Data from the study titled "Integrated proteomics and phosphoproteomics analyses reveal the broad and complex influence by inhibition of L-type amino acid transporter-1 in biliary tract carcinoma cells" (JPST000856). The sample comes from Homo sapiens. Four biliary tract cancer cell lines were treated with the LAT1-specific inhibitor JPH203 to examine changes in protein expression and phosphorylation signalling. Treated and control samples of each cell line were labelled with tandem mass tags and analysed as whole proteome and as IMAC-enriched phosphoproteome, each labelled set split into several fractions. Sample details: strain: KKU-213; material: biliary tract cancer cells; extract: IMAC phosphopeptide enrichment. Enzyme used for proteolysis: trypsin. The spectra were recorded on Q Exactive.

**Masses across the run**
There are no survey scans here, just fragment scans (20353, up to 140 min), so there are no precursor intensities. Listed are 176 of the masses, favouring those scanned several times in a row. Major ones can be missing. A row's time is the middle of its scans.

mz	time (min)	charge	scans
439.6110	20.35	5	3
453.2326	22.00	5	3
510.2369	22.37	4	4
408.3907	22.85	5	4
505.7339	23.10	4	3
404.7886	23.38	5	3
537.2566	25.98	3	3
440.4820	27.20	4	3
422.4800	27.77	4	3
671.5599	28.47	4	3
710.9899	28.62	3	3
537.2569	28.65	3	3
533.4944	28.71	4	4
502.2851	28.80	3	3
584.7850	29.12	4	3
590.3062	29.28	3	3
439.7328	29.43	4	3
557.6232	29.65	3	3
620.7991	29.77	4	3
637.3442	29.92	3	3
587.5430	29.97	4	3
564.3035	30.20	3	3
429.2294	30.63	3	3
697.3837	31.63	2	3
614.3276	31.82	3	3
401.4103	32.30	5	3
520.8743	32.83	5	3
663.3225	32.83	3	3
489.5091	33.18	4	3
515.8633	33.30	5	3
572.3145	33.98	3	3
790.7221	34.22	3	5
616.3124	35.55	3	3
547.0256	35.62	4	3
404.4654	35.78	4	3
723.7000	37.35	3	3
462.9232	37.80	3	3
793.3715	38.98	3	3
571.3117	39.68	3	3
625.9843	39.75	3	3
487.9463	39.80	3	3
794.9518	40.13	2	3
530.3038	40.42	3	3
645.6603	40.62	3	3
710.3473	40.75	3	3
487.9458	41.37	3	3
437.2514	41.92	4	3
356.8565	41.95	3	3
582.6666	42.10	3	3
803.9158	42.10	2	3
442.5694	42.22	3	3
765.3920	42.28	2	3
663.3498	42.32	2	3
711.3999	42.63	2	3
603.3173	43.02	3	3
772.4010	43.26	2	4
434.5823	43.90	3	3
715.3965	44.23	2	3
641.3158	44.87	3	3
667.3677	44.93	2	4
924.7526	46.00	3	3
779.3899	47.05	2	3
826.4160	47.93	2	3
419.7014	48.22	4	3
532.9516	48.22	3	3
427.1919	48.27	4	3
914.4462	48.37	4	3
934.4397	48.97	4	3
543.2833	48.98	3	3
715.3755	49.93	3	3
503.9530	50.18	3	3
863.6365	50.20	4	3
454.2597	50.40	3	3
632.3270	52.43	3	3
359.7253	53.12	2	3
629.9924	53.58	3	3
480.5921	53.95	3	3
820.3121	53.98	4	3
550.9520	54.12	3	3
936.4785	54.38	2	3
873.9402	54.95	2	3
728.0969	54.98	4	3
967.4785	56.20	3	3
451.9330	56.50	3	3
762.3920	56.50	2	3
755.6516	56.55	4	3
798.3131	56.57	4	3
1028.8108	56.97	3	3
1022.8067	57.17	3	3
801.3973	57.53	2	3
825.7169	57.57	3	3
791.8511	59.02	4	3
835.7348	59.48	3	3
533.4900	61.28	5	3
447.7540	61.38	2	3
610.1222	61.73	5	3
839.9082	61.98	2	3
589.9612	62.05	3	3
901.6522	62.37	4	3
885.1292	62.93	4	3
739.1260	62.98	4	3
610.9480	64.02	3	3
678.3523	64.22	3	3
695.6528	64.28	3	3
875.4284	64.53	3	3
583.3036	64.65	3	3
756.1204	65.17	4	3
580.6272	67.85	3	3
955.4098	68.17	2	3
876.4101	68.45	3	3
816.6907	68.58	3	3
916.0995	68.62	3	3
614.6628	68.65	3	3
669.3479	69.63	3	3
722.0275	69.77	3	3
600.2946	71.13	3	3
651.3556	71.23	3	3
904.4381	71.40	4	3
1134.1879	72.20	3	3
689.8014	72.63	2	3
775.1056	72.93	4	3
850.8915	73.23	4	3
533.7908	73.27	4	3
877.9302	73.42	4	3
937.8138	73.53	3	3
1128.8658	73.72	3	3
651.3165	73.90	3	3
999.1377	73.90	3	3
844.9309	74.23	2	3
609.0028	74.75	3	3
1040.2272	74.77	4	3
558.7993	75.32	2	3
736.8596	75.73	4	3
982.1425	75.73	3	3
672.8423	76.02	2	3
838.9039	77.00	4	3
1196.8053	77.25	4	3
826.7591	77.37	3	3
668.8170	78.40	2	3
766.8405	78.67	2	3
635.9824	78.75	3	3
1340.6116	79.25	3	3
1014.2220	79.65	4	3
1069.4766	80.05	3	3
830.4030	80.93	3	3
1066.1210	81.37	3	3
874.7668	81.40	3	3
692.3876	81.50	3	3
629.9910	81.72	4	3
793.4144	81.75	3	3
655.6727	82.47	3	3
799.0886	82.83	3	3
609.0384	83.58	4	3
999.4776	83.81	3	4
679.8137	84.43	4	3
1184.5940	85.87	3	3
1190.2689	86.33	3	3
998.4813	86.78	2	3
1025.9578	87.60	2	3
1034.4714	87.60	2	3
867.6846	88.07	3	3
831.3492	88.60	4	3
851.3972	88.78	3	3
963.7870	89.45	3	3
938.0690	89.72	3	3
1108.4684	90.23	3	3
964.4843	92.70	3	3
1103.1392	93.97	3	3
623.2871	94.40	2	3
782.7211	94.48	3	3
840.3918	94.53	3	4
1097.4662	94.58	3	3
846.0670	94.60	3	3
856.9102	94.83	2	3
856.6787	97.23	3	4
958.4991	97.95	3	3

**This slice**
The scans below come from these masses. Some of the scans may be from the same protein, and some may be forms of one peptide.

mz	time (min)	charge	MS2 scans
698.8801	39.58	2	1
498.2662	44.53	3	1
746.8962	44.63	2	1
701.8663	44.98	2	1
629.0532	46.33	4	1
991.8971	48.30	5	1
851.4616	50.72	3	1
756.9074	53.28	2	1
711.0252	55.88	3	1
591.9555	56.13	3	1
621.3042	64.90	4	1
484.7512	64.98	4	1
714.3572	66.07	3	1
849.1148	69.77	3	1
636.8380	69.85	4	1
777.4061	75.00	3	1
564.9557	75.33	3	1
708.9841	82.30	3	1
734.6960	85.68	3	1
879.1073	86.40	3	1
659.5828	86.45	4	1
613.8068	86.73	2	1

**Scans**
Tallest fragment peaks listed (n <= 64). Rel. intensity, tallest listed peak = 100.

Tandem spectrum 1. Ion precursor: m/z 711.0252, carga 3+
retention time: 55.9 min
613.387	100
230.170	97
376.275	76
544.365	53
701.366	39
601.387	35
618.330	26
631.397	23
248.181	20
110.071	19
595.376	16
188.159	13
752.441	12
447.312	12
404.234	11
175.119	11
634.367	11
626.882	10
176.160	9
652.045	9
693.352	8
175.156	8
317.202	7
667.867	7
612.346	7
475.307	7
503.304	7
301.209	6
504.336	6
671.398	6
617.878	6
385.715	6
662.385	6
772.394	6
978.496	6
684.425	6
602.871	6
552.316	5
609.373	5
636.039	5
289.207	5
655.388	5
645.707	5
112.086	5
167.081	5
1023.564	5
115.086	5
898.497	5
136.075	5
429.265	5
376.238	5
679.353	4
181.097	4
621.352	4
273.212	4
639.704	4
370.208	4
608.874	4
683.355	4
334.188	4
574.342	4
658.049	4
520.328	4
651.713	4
Proposed peptide: (tmt)-SSVDT(ph)PPRLST(ph)PQK(tmt)
Match probability: 85%
Competing matches: (tmt)-SSVDT(ph)PPRLS(ph)TPQK(tmt) (10%)
These differ only in where the modification sits.
Identified fragments (first sequence): tag ion (230.170) | y1 (376.275) | b5-H3PO4 (701.366) | y3 (601.387) | b4 (618.330) | b2 (404.234) | b1 (317.202) | a3 (475.307) | b3 (503.304) | y2 (504.336) | y9-H3PO4^2+ (617.878) | y4-H3PO4 (684.425) | a1 (289.207) | imm. R-NH3 (112.086) | a2 (376.238)

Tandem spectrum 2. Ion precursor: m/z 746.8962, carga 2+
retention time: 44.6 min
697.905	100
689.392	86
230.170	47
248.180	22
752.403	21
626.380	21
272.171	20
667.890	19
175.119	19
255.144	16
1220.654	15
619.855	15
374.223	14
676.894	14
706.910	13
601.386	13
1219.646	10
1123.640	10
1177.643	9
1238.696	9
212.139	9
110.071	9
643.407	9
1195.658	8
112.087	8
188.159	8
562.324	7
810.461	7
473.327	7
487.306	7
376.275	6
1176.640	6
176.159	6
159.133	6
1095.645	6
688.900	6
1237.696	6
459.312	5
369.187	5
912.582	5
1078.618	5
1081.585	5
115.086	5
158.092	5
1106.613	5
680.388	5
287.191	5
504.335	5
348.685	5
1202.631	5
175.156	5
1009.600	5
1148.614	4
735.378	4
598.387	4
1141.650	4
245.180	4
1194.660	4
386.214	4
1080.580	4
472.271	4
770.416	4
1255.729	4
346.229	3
Proposed peptide: (tmt)-GSIRPSIS(ph)NPR
Match probability: 80%
Competing matches: (tmt)-GSIRPS(ph)ISNPR (20%)
These differ only in where the modification sits.
Identified fragments (first sequence): precursor-H3PO4^2+ (697.905) | tag ion (230.170) | y7-H3PO4 (752.403) | b4-NH3 (626.380) | y2 (272.171) | y1 (175.119) | y2-NH3 (255.144) | b2 (374.223) | b9-H3PO4 (1123.640) | b4 (643.407) | imm. R-NH3 (112.087) | b9-H3PO4^2+ (562.324) | b6-NH3 (810.461) | b3 (487.306) | a3 (459.312) | y3-NH3 (369.187) | y1-NH3 (158.092) | b1 (287.191) | b8-H3PO4 (1009.600) | y3 (386.214) | a2 (346.229)

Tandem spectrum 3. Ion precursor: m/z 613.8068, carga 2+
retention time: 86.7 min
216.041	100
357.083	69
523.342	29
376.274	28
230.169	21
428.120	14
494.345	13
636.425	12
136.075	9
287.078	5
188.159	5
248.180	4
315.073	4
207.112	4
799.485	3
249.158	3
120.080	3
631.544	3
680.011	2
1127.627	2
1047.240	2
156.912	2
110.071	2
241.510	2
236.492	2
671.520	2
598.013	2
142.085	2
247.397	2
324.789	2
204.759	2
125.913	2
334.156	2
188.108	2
Proposed peptide: (ac)-AY(ph)AYLFK(tmt)
Match probability: 99%
Identified fragments: imm. Y(ph) (216.041) | b2 (357.083) | y2 (523.342) | y1 (376.274) | tag ion (230.169) | b3 (428.120) | y3 (636.425) | imm. Y (136.075) | int(Y(ph)A-CO) (287.078) | int(Y(ph)A) (315.073) | y4 (799.485) | imm. F (120.080)

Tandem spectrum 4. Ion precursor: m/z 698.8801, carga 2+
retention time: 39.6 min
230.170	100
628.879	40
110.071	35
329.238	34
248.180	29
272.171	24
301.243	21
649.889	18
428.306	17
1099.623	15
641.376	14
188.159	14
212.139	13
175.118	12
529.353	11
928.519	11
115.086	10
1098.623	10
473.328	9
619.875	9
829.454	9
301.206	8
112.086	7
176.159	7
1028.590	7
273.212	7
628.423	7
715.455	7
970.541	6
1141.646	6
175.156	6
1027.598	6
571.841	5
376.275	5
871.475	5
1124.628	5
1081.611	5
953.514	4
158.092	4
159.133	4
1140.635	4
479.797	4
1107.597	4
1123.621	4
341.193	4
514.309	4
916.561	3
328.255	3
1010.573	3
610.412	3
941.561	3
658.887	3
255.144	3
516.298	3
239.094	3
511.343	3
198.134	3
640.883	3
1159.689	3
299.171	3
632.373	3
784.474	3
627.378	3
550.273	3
Proposed peptide: (tmt)-VVTVSSRS(ph)PR
Match probability: 99%
Identified fragments: tag ion (230.170) | b1 (329.238) | y2 (272.171) | a1 (301.243) | precursor-H3PO4^2+ (649.889) | b2 (428.306) | y1 (175.118) | b3 (529.353) | imm. R-NH3 (112.086) | b4 (628.423) | b5 (715.455) | y9-H3PO4 (970.541) | b8-H3PO4 (1027.598) | y8-H3PO4 (871.475) | y1-NH3 (158.092) | b7^2+ (479.797) | y3-H3PO4 (341.193) | b8-H3PO4^2+ (514.309) | b4-H2O (610.412) | b7-NH3 (941.561) | y2-NH3 (255.144) | b3-H2O (511.343) | b6-H2O (784.474)

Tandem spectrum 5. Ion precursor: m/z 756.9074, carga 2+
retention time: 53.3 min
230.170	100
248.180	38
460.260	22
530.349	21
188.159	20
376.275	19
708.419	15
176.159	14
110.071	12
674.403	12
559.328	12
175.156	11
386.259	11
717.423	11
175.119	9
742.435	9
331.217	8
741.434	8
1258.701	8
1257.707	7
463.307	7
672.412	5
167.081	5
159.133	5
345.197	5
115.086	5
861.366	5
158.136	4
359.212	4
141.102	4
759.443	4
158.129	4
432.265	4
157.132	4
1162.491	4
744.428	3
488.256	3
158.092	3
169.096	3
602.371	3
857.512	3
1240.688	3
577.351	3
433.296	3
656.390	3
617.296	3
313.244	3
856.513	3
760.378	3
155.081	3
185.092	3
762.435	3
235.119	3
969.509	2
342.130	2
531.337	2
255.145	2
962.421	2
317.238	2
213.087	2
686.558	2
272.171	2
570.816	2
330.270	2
Proposed peptide: (tmt)-TEVLS(ph)PNSK(tmt)
Match probability: 99%
Identified fragments: tag ion (230.170) | b2 (460.260) | y1 (376.275) | y4 (674.403) | b3 (559.328) | b1 (331.217) | b5-H3PO4 (741.434) | y2 (463.307) | b4 (672.412) | a2 (432.265) | y3 (577.351) | y4-H2O (656.390) | y6-H3PO4 (856.513) | a3 (531.337)

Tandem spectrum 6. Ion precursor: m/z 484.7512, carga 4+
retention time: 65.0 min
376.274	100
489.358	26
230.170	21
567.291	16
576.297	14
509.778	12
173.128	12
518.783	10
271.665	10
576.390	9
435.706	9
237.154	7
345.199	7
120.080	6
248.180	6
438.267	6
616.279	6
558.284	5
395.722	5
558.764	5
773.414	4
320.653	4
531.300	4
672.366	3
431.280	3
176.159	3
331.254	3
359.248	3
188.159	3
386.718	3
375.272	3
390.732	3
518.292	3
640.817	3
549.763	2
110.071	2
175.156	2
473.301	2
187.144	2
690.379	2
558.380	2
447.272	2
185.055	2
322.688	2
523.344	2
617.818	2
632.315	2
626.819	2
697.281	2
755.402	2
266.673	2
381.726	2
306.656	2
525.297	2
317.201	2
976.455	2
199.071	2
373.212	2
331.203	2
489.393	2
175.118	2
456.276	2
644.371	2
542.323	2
Proposed peptide: (tmt)-SRS(ph)FTLDDESLK(tmt)
Match probability: 99%
Identified fragments: y1 (376.274) | y2 (489.358) | tag ion (230.170) | b8-H3PO4^2+ (567.291) | b7-H3PO4^2+ (509.778) | b3-H3PO4^2+ (271.665) | y3 (576.390) | b5-H2O^2+ (435.706) | b2^2+ (237.154) | b4-H3PO4^2+ (345.199) | imm. F (120.080) | b8^2+ (616.279) | b5-H3PO4^2+ (395.722) | b7^2+ (558.764) | b3^2+ (320.653) | y1-NH3 (359.248) | b7-H2O^2+ (549.763) | b2 (473.301) | y3-H2O (558.380) | b1 (317.201) | b2-NH3 (456.276) | b3-H3PO4 (542.323)

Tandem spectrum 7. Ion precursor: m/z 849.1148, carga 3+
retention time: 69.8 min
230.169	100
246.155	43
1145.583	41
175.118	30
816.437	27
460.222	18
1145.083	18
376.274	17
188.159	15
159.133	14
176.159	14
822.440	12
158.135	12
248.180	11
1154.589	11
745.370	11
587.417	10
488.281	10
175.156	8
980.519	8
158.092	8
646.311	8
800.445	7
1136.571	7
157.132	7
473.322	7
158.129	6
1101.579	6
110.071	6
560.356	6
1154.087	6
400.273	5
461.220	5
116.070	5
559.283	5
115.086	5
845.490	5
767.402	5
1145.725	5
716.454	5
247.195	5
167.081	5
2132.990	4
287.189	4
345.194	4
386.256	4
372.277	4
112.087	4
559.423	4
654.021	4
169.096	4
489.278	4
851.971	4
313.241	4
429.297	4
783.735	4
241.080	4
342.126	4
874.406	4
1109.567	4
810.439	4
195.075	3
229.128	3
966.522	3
Proposed peptide: (tmt)-K(tmt)EES(ph)LGK(tmt)MEQELEAR via the M+1 peak
Match probability: 85%
Competing matches: (tmt)-K(tmt)EES(ph)LGK(tmt)MEQ(deam)ELEAR (5%)
A deamidated peptide is hard to tell from a heavier isotope of the unmodified one.
Identified fragments (first sequence): tag ion (230.169) | y2 (246.155) | y1 (175.118) | y4 (488.281) | y1-NH3 (158.092) | imm. R-NH3 (112.087) | y2-NH3 (229.128)

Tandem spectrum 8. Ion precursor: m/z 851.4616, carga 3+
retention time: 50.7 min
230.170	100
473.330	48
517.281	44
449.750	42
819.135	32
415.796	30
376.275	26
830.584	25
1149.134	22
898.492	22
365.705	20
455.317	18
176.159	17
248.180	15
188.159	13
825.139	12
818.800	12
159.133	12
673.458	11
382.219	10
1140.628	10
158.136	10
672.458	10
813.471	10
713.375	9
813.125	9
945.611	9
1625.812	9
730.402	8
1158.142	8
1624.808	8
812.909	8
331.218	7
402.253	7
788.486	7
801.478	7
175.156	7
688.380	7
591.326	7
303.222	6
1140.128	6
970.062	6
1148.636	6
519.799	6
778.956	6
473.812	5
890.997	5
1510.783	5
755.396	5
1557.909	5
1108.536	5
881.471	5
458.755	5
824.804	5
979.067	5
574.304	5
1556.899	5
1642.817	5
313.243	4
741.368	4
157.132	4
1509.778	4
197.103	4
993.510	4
Proposed peptide: (tmt)-TADGRVS(ph)PAGGTLDDK(tmt)PK(tmt)
Match probability: 99%
Identified fragments: tag ion (230.170) | y2 (473.330) | b3 (517.281) | b7-H3PO4^2+ (449.750) | precursor-H3PO4^3+ isotope (819.135) | y3^2+ (415.796) | y1 (376.275) | y3 (830.584) | b7-H3PO4 (898.492) | b5^2+ (365.705) | y2-H2O (455.317) | precursor-H3PO4^3+ (818.800) | y12-H3PO4^2+ (813.471) | b5-NH3 (713.375) | y4 (945.611) | b15-H3PO4 isotope (1625.812) | b5 (730.402) | b15-H3PO4 (1624.808) | b15-H3PO4^2+ (812.909) | b1 (331.218) | b2 (402.253) | a1 (303.222) | y11^2+ (778.956) | b14-H3PO4 isotope (1510.783) | b14-H3PO4^2+ (755.396) | y11 isotope (1557.909) | b4 (574.304) | y11 (1556.899) | b14-H3PO4 (1509.778)

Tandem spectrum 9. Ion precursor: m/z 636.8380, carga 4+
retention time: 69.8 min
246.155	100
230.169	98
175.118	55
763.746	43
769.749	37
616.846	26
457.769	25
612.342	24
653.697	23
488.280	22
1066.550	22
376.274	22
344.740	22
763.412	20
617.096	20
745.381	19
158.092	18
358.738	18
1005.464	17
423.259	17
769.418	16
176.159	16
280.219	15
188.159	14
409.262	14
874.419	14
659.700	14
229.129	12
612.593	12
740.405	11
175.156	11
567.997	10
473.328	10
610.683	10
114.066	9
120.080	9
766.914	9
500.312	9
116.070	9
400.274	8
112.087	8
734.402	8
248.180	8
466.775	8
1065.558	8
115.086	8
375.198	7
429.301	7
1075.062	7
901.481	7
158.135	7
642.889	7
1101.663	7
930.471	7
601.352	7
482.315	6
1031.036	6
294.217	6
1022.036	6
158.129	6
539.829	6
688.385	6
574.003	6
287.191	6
Proposed peptide: (tmt)-K(tmt)EES(ph)LGK(tmt)MEQELEAR
Match probability: 99%
Identified fragments: y2 (246.155) | tag ion (230.169) | y1 (175.118) | b4-H3PO4^2+ (457.769) | precursor-H3PO4^4+ (612.342) | y4 (488.280) | y6 (745.381) | y1-NH3 (158.092) | b2^2+ (358.738) | y8 (1005.464) | b3^2+ (423.259) | y7 (874.419) | y2-NH3 (229.129) | precursor-H3PO4^4+ isotope (612.593) | y11^2+ (766.914) | imm. R-NH3 (112.087) | y3 (375.198) | y14-H3PO4^2+ (930.471) | b1^2+ (294.217)

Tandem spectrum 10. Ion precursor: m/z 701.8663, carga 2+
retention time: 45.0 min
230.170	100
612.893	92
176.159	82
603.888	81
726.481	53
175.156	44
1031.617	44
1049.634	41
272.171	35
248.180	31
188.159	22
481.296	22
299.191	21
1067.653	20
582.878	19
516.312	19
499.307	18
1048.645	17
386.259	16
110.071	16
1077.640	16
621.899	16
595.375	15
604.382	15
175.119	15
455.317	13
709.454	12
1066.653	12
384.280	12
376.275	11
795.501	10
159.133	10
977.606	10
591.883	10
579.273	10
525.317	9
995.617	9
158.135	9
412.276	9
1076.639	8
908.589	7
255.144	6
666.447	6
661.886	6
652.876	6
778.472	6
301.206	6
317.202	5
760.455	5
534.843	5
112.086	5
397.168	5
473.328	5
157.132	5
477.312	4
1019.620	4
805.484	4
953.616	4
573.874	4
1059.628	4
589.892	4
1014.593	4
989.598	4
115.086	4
Proposed peptide: (tmt)-S(ph)S(ph)LRPPK(tmt)
Match probability: 50%
Competing matches: (tmt)-S(ph)S(ph)LPRPK(tmt) (5%); other (45%)
These differ by one swap of neighbours.
Identified fragments (first sequence): tag ion (230.170) | y4 (726.481) | y2-H2O (455.317) | y4-NH3 (709.454) | y1 (376.275) | b3-H3PO4 (579.273) | y6-H3PO4 (908.589) | precursor-H3PO4^2+ (652.876) | imm. R-NH3 (112.086) | b1 (397.168) | y2 (473.328)

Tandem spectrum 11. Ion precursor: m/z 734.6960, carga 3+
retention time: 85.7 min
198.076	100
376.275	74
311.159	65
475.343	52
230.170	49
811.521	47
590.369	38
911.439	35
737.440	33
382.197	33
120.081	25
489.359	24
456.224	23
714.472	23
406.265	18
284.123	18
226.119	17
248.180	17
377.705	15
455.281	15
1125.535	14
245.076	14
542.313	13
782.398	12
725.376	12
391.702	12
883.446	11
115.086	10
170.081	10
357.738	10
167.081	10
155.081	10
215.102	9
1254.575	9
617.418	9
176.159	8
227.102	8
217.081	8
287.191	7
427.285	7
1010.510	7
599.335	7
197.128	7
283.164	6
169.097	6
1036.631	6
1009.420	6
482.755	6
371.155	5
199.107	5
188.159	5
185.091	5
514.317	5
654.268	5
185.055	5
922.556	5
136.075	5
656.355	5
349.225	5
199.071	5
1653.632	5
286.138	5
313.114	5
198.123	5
Proposed peptide: (tmt)-GPASGGS(ph)GEVDELFDVK(tmt)
Match probability: 99%
Identified fragments: y1 (376.275) | y2 (475.343) | tag ion (230.170) | y3 (590.369) | b9-H3PO4 (911.439) | y4 (737.440) | imm. F (120.081) | b3 (455.281) | b11-H3PO4 (1125.535) | b4 (542.313) | b8-H3PO4 (782.398) | b7-H3PO4 (725.376) | b12-H3PO4 (1254.575) | b1 (287.191) | a3 (427.285) | b10-H3PO4 (1010.510) | b5 (599.335) | b9 (1009.420) | a4 (514.317) | b6 (656.355) | int(GEV) (286.138)

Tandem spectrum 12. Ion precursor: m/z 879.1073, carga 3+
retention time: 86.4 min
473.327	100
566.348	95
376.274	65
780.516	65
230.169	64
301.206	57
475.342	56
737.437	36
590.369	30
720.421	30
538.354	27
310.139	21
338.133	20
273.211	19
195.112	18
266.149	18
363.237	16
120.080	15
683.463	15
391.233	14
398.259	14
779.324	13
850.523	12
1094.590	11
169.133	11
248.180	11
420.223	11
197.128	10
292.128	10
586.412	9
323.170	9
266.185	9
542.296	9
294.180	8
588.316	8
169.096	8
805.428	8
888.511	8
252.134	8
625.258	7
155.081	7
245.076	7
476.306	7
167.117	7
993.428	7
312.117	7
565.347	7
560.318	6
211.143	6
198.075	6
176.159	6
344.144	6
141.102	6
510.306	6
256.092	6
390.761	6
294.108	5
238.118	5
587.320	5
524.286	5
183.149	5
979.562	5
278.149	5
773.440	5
Relative to scan 11, the neutral mass is about 433.23 Da heavier. The peaks in common include scan 11's y1, y2, y3 and y4. Moved by the same mass: that scan's b1 to 720.421 (b6 here), b3 to 888.511 (b8 here).
Proposed peptide: (tmt)-APPAPGPAS(ph)GGSGEVDELFDVK(tmt)
Match probability: 75%
Competing matches: (tmt)-APPAPGPASGGS(ph)GEVDELFDVK(tmt) (20%)
These differ only in where the modification sits.
Identified fragments (first sequence): b4 (566.348) | y1 (376.274) | tag ion (230.169) | b1 (301.206) | y2 (475.342) | y4 (737.437) | y3 (590.369) | b6 (720.421) | a4 (538.354) | a1 (273.211) | int(PP) (195.112) | int(PPA) (266.149) | imm. F (120.080) | b2 (398.259) | y5 (850.523) | y7 (1094.590) | int(PPAPG) (420.223) | int(PAPG) (323.170) | int(PA) (169.096) | b8 (888.511) | int(PGP) (252.134) | int(PG) (155.081) | int(DE) (245.076) | int(PP-CO) (167.117) | int(EVD) (344.144) | int(PA-CO) (141.102) | y6 (979.562)

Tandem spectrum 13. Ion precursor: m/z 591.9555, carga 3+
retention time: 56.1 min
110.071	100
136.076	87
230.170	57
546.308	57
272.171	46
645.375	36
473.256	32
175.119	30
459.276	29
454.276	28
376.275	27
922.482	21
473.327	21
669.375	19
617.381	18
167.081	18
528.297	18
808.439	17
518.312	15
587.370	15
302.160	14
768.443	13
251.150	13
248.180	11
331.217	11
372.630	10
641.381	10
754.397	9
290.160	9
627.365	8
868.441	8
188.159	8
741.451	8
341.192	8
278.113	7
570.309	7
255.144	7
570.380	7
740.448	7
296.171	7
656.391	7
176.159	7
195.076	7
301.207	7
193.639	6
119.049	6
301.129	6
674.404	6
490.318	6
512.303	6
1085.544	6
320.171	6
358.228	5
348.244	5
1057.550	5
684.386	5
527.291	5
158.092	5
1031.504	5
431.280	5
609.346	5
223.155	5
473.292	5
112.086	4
Proposed peptide: (tmt)-TQSVYNYHLS(ph)PR
Match probability: 99%
Identified fragments: imm. H (110.071) | imm. Y (136.076) | tag ion (230.170) | b3 (546.308) | y2 (272.171) | b4 (645.375) | y1 (175.119) | b2 (459.276) | y4-H3PO4 (454.276) | b6 (922.482) | a4 (617.381) | b3-H2O (528.297) | b5 (808.439) | a3 (518.312) | int(HL) (251.150) | b1 (331.217) | y6-H3PO4 (754.397) | b4-H2O (627.365) | y7-H3PO4 (868.441) | y3-H3PO4 (341.192) | int(YN) (278.113) | y2-NH3 (255.144) | y5-H3PO4^2+ (296.171) | int(YH) (301.129) | b7 (1085.544) | a7 (1057.550) | y1-NH3 (158.092) | y8-H3PO4 (1031.504) | a2 (431.280) | int(HL-CO) (223.155) | imm. R-NH3 (112.086)

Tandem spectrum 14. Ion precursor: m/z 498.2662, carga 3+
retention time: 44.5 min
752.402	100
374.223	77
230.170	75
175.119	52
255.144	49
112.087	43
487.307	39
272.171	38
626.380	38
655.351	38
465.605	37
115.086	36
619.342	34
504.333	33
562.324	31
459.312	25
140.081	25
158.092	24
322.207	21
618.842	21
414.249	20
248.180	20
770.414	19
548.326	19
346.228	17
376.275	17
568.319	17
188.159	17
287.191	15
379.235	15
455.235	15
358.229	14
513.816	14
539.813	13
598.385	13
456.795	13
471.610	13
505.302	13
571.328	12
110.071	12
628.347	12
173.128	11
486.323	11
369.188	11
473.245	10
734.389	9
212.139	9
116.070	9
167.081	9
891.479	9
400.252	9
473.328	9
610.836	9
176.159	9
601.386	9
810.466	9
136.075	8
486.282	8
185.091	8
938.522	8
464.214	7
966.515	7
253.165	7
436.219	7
Proposed peptide: (tmt)-GSIRPSIS(ph)NPR
Match probability: 99%
Identified fragments: y7-H3PO4 (752.402) | b2 (374.223) | tag ion (230.170) | y1 (175.119) | y2-NH3 (255.144) | imm. R-NH3 (112.087) | b3 (487.307) | y2 (272.171) | b4-NH3 (626.380) | y6-H3PO4 (655.351) | precursor-H3PO4^3+ (465.605) | b9-H3PO4^2+ (562.324) | a3 (459.312) | y1-NH3 (158.092) | b4^2+ (322.207) | b6^2+ (414.249) | a2 (346.228) | y5-H3PO4 (568.319) | b1 (287.191) | y4-H3PO4 (455.235) | b8-H3PO4^2+ (505.302) | y3-NH3 (369.188) | int(PS-H2O) (167.081) | b6-NH3 (810.466) | int(PS) (185.091)

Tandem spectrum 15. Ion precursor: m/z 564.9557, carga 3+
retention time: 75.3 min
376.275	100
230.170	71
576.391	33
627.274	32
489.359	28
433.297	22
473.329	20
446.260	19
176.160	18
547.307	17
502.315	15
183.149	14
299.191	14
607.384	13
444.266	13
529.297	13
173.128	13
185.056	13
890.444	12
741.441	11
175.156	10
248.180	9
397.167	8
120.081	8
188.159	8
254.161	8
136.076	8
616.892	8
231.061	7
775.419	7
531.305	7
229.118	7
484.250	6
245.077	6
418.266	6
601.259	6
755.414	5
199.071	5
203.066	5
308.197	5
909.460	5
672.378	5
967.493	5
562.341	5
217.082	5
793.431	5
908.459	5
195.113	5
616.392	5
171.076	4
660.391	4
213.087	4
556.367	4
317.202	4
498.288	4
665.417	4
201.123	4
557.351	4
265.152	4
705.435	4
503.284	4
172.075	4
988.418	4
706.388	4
Relative to scan 6, the neutral mass is about 243.13 Da lighter. The peaks in common include scan 6's y1, y2 and y3.
Proposed peptide: (tmt)-S(ph)FTLDDESLK(tmt)
Match probability: 95%
Identified fragments: y1 (376.275) | tag ion (230.170) | y3 (576.391) | b3-H2O (627.274) | y2 (489.359) | b2-H3PO4 (446.260) | b3-H3PO4 (547.307) | b6-H3PO4 (890.444) | b1 (397.167) | imm. F (120.081) | b5-H3PO4 (775.419) | b4-H3PO4 (660.391) | y4 (705.435) | b6 (988.418)

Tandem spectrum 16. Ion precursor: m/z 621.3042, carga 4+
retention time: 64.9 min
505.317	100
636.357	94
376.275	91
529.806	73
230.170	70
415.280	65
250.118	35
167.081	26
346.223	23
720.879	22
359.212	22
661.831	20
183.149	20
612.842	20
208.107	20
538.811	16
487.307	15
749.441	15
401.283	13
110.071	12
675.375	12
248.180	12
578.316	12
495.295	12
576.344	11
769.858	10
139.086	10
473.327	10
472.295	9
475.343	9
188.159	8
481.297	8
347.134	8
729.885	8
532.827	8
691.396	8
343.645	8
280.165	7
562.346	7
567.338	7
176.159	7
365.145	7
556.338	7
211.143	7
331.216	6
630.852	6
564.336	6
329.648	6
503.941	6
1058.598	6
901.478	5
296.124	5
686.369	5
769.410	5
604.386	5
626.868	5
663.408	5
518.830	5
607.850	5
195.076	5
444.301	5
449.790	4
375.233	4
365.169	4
Proposed peptide: (tmt)-EIK(tmt)C(cam)S(ph)PSES(ph)PLMEK(tmt)
Match probability: 55%
Competing matches: (tmt)-EIK(tmt)C(cam)S(ph)PS(ph)ESPLMEK(tmt) (25%); (tmt)-EIK(tmt)C(cam)SPS(ph)ES(ph)PLMEK(tmt) (15%)
These differ only in where the modification sits.
Identified fragments (first sequence): y2 (505.317) | y3 (636.357) | y1 (376.275) | b5-H3PO4^2+ (529.806) | tag ion (230.170) | b3^2+ (415.280) | b1 (359.212) | b7-H2O^2+ (661.831) | int(PL-CO) (183.149) | y2-H2O (487.307) | y4 (749.441) | b4^2+ (495.295) | b2 (472.295) | int(PL) (211.143) | a1 (331.216) | b5-H3PO4 (1058.598) | b8-H3PO4^2+ (686.369) | a2 (444.301)

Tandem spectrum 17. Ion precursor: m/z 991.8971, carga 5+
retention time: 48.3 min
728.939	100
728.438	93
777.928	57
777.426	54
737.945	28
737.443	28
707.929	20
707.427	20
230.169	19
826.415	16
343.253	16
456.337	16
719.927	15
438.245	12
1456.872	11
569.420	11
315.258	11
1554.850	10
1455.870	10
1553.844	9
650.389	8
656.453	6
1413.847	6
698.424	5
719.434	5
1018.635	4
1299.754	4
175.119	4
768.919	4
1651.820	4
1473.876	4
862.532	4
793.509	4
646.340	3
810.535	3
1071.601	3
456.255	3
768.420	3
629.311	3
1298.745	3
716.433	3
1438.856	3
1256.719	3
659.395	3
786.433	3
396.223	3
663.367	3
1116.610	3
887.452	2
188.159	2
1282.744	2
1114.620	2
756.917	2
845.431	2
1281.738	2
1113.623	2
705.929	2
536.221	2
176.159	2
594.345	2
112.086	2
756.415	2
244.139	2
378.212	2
Proposed peptide: unknown

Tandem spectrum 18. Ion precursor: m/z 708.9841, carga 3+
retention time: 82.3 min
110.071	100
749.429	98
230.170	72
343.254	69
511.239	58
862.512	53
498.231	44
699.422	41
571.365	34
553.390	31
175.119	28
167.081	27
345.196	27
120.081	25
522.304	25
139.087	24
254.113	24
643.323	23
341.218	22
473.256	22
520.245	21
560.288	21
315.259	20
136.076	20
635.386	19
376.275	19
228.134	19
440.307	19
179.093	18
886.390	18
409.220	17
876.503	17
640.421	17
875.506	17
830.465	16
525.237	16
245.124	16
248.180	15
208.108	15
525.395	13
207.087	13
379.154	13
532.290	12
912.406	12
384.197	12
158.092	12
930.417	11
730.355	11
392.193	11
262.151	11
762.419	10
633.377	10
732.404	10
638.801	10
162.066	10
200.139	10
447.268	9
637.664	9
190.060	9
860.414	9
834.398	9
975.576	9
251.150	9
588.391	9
Proposed peptide: (tmt)-DQSTS(ph)MS(ph)HINLLFSR
Match probability: 50%
Competing matches: (tmt)-DQST(ph)SMS(ph)HINLLFSR (45%)
These differ only in where the modification sits.
Identified fragments (first sequence): imm. H (110.071) | y6 (749.429) | tag ion (230.170) | y7 (862.512) | y1 (175.119) | b1 (345.196) | imm. F (120.081) | y4 (522.304) | b4-H2O (643.323) | int(INL) (341.218) | b2 (473.256) | b3 (560.288) | y5 (635.386) | y3 (409.220) | y2-NH3 (245.124) | a3 (532.290) | y1-NH3 (158.092) | b5-H3PO4 (730.355) | y3-NH3 (392.193) | y2 (262.151) | y6-NH3 (732.404)

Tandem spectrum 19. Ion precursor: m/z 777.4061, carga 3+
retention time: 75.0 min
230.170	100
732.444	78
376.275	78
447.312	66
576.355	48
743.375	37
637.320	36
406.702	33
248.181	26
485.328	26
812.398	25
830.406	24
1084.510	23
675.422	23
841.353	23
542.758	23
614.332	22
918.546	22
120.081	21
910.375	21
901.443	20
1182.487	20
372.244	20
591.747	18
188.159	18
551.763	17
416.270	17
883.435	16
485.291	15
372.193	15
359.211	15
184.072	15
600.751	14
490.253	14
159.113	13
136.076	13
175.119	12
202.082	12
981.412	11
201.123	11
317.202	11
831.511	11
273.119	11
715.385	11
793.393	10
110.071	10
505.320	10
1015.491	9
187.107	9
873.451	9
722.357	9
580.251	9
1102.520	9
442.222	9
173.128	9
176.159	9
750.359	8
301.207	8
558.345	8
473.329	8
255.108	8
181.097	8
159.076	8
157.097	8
Proposed peptide: (tmt)-SVS(ph)EESANSLVSVGVEAK(tmt)
Match probability: 90%
Identified fragments: tag ion (230.170) | y5 (732.444) | y1 (376.275) | y2 (447.312) | y3 (576.355) | b5-H3PO4 (743.375) | b6-H3PO4 (830.406) | y4 (675.422) | b5 (841.353) | b4-H3PO4 (614.332) | y7 (918.546) | b6-H2O (910.375) | b7-H3PO4 (901.443) | b9-H2O (1182.487) | b2 (416.270) | b3-H3PO4 (485.291) | int(NS-H2O) (184.072) | int(VS-CO) (159.113) | int(NS) (202.082) | b7-H2O (981.412) | int(SL) (201.123) | b1 (317.202) | y6 (831.511) | int(SAN) (273.119) | b8-H3PO4 (1015.491) | int(VS) (187.107) | b9-H3PO4 (1102.520) | int(SL-CO) (173.128) | y3-H2O (558.345) | int(SAN-H2O) (255.108) | int(SA) (159.076) | int(VG) (157.097)

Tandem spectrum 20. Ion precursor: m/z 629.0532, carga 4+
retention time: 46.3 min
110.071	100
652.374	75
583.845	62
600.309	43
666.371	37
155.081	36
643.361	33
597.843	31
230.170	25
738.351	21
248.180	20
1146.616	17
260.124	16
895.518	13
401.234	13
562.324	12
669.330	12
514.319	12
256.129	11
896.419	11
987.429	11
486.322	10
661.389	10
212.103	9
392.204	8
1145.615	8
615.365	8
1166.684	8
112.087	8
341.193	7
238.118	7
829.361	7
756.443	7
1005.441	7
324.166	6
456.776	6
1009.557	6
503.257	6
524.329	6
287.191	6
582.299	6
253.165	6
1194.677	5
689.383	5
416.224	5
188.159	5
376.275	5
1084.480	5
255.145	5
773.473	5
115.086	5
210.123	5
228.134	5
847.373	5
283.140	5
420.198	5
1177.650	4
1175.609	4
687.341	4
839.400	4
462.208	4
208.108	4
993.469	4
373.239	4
Proposed peptide: (tmt)-GNLELRPGGAHPGT(ph)C(cam)SPSRPGS
Match probability: 80%
Competing matches: (tmt)-GNLELRPGGAHPGTC(cam)S(ph)PSRPGS (15%)
These differ only in where the modification sits.
Identified fragments (first sequence): imm. H (110.071) | y6 (600.309) | b11^2+ (666.371) | int(PG) (155.081) | b4 (643.361) | b10^2+ (597.843) | tag ion (230.170) | y3 (260.124) | b6-NH3 (895.518) | b2 (401.234) | b9^2+ (562.324) | y7-H2O (669.330) | b3 (514.319) | y10-H3PO4 (987.429) | a3 (486.322) | int(PGG) (212.103) | a4 (615.365) | a10 (1166.684) | imm. R-NH3 (112.087) | int(PSR) (341.193) | y8-H2O (829.361) | b5 (756.443) | b6^2+ (456.776) | y5 (503.257) | b1 (287.191) | y6-H2O (582.299) | b10 (1194.677) | y4 (416.224) | y11-H3PO4 (1084.480) | int(NL) (228.134) | y8 (847.373) | int(PGGA) (283.140) | int(PGGAH) (420.198) | b10-NH3 (1177.650) | y7 (687.341) | a2 (373.239)

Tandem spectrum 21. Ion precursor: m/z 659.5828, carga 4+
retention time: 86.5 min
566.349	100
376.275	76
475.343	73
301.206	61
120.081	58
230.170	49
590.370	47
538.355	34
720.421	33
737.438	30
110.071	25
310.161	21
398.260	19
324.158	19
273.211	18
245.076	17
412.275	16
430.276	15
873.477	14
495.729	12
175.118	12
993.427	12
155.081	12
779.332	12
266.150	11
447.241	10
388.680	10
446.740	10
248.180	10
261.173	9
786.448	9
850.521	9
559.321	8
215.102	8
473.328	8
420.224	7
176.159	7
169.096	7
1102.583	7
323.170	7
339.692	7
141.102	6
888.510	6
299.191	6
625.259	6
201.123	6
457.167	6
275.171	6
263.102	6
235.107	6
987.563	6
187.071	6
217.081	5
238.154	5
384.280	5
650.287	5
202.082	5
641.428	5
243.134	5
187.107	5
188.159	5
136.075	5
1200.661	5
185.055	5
Proposed peptide: (tmt)-APPAPGPAS(ph)GGSGEVDELFDVK(tmt)
Match probability: 45%
Competing matches: (tmt)-APPAPGPASGGS(ph)GEVDELFDVK(tmt) (40%)
These differ only in where the modification sits.
Identified fragments (first sequence): b4 (566.349) | y1 (376.275) | y2 (475.343) | b1 (301.206) | imm. F (120.081) | tag ion (230.170) | y3 (590.370) | a4 (538.355) | b6 (720.421) | y4 (737.438) | b2 (398.260) | a1 (273.211) | int(DE) (245.076) | int(PG) (155.081) | int(PPA) (266.150) | y5 (850.521) | int(VD) (215.102) | int(PPAPG) (420.224) | int(PA) (169.096) | int(PAPG) (323.170) | int(PA-CO) (141.102) | b8 (888.510) | int(FD) (263.102) | int(FD-CO) (235.107) | int(GE) (187.071) | int(DE-CO) (217.081) | int(GGS) (202.082) | int(EL) (243.134) | int(VD-CO) (187.107)

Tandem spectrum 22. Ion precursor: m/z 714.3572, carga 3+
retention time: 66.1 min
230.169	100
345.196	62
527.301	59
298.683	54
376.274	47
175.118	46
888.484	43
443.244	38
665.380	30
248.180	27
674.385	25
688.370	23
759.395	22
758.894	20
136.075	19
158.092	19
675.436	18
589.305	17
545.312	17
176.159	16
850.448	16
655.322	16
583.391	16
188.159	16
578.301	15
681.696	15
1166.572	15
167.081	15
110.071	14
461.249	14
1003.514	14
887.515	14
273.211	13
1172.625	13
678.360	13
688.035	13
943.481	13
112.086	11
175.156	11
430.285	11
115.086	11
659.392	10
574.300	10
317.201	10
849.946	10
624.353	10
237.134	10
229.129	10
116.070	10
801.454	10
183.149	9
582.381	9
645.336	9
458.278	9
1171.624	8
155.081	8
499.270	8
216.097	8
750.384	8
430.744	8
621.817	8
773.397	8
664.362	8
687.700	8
Proposed peptide: (tmt)-DLS(ph)PPRYDSLVQSQAR
Match probability: 99%
Identified fragments: tag ion (230.169) | b1 (345.196) | b3-H3PO4 (527.301) | y1 (175.118) | y8 (888.484) | y6 (688.370) | y13^2+ isotope (759.395) | y13^2+ (758.894) | imm. Y (136.075) | y1-NH3 (158.092) | y5 (589.305) | y15-H3PO4^2+ isotope (850.448) | b8-H3PO4^2+ (578.301) | precursor-H3PO4^3+ (681.696) | y10 (1166.572) | y4 (461.249) | y9 (1003.514) | b10-H3PO4^2+ (678.360) | imm. R-NH3 (112.086) | a2 (430.285) | a1 (317.201) | y15-H3PO4^2+ (849.946) | b4-H3PO4 (624.353) | y2-NH3 (229.129) | y7 (801.454) | b2 (458.278) | int(QS) (216.097) | y13-NH3^2+ (750.384) | b9-H3PO4^2+ (621.817)

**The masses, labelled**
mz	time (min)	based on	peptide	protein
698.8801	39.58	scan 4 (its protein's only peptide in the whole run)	(tmt)-VVTVSSRS(ph)PR	CRAMP1 (rests on one peptide)
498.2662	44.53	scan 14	(tmt)-GSIRPSIS(ph)NPR	GOLGA1
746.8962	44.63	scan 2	(tmt)-GSIRPSIS(ph)NPR (site uncertain)	GOLGA1
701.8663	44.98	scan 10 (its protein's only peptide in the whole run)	(tmt)-S(ph)S(ph)LRPPK(tmt) (uncertain)	H1-10-AS1, if the peptide is right (rests on one peptide)
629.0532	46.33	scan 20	(tmt)-GNLELRPGGAHPGT(ph)C(cam)SPSRPGS (site uncertain)	CDK5RAP2
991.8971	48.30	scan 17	no label	-
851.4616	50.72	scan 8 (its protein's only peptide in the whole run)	(tmt)-TADGRVS(ph)PAGGTLDDK(tmt)PK(tmt)	BBX (rests on one peptide)
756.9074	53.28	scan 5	(tmt)-TEVLS(ph)PNSK(tmt)	KMT2C
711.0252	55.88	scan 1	(tmt)-SSVDT(ph)PPRLST(ph)PQK(tmt) (site uncertain)	MSL1
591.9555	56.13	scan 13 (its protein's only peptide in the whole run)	(tmt)-TQSVYNYHLS(ph)PR	ERF (rests on one peptide)
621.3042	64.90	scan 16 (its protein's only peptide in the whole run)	(tmt)-EIK(tmt)C(cam)S(ph)PSES(ph)PLMEK(tmt) (site uncertain)	SLC20A1 (rests on one peptide)
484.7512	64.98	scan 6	(tmt)-SRS(ph)FTLDDESLK(tmt)	PROSER2
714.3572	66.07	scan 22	(tmt)-DLS(ph)PPRYDSLVQSQAR	CDK5RAP2
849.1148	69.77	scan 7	(tmt)-K(tmt)EES(ph)LGK(tmt)MEQELEAR via the M+1 peak	GOLGA1
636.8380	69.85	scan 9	(tmt)-K(tmt)EES(ph)LGK(tmt)MEQELEAR	GOLGA1
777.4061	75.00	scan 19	(tmt)-SVS(ph)EESANSLVSVGVEAK(tmt)	KMT2C
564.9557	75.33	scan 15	(tmt)-S(ph)FTLDDESLK(tmt)	PROSER2
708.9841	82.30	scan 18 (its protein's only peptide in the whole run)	(tmt)-DQSTS(ph)MS(ph)HINLLFSR (site uncertain)	FAM171A1 (rests on one peptide)
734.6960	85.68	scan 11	(tmt)-GPASGGS(ph)GEVDELFDVK(tmt)	COPE
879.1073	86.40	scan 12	(tmt)-APPAPGPAS(ph)GGSGEVDELFDVK(tmt) (site uncertain)	COPE
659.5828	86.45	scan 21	(tmt)-APPAPGPAS(ph)GGSGEVDELFDVK(tmt) (site uncertain)	COPE
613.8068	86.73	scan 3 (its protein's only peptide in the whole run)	(ac)-AY(ph)AYLFK(tmt)	RAB2A (rests on one peptide)

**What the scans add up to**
- Scans 2, 7, 9 and 14: 2 peptides of Golgin subfamily A member 1 (GOLGA1, Q92805). These scans cover residues 191-205 and 753-763 of its 767 residues.
- Scans 5 and 19: 2 peptides of Histone-lysine N-methyltransferase 2C (KMT2C, Q8NEZ4). These scans cover residues 111-128 and 2824-2832 of its 4911 residues.
- Scans 6 and 15: 2 peptides of Proline and serine-rich protein 2 (PROSER2, Q86WR7). These scans cover residues 41-52 of its 435 residues.
- Scans 11, 12 and 21: 2 peptides of Coatomer subunit epsilon (COPE, O14579). These scans cover residues 2-23 of its 308 residues.
- Scans 20 and 22: 2 peptides of CDK5 regulatory subunit-associated protein 2 (CDK5RAP2, Q96SN8). These scans cover residues 1236-1251 and 1872-1893 of its 1893 residues.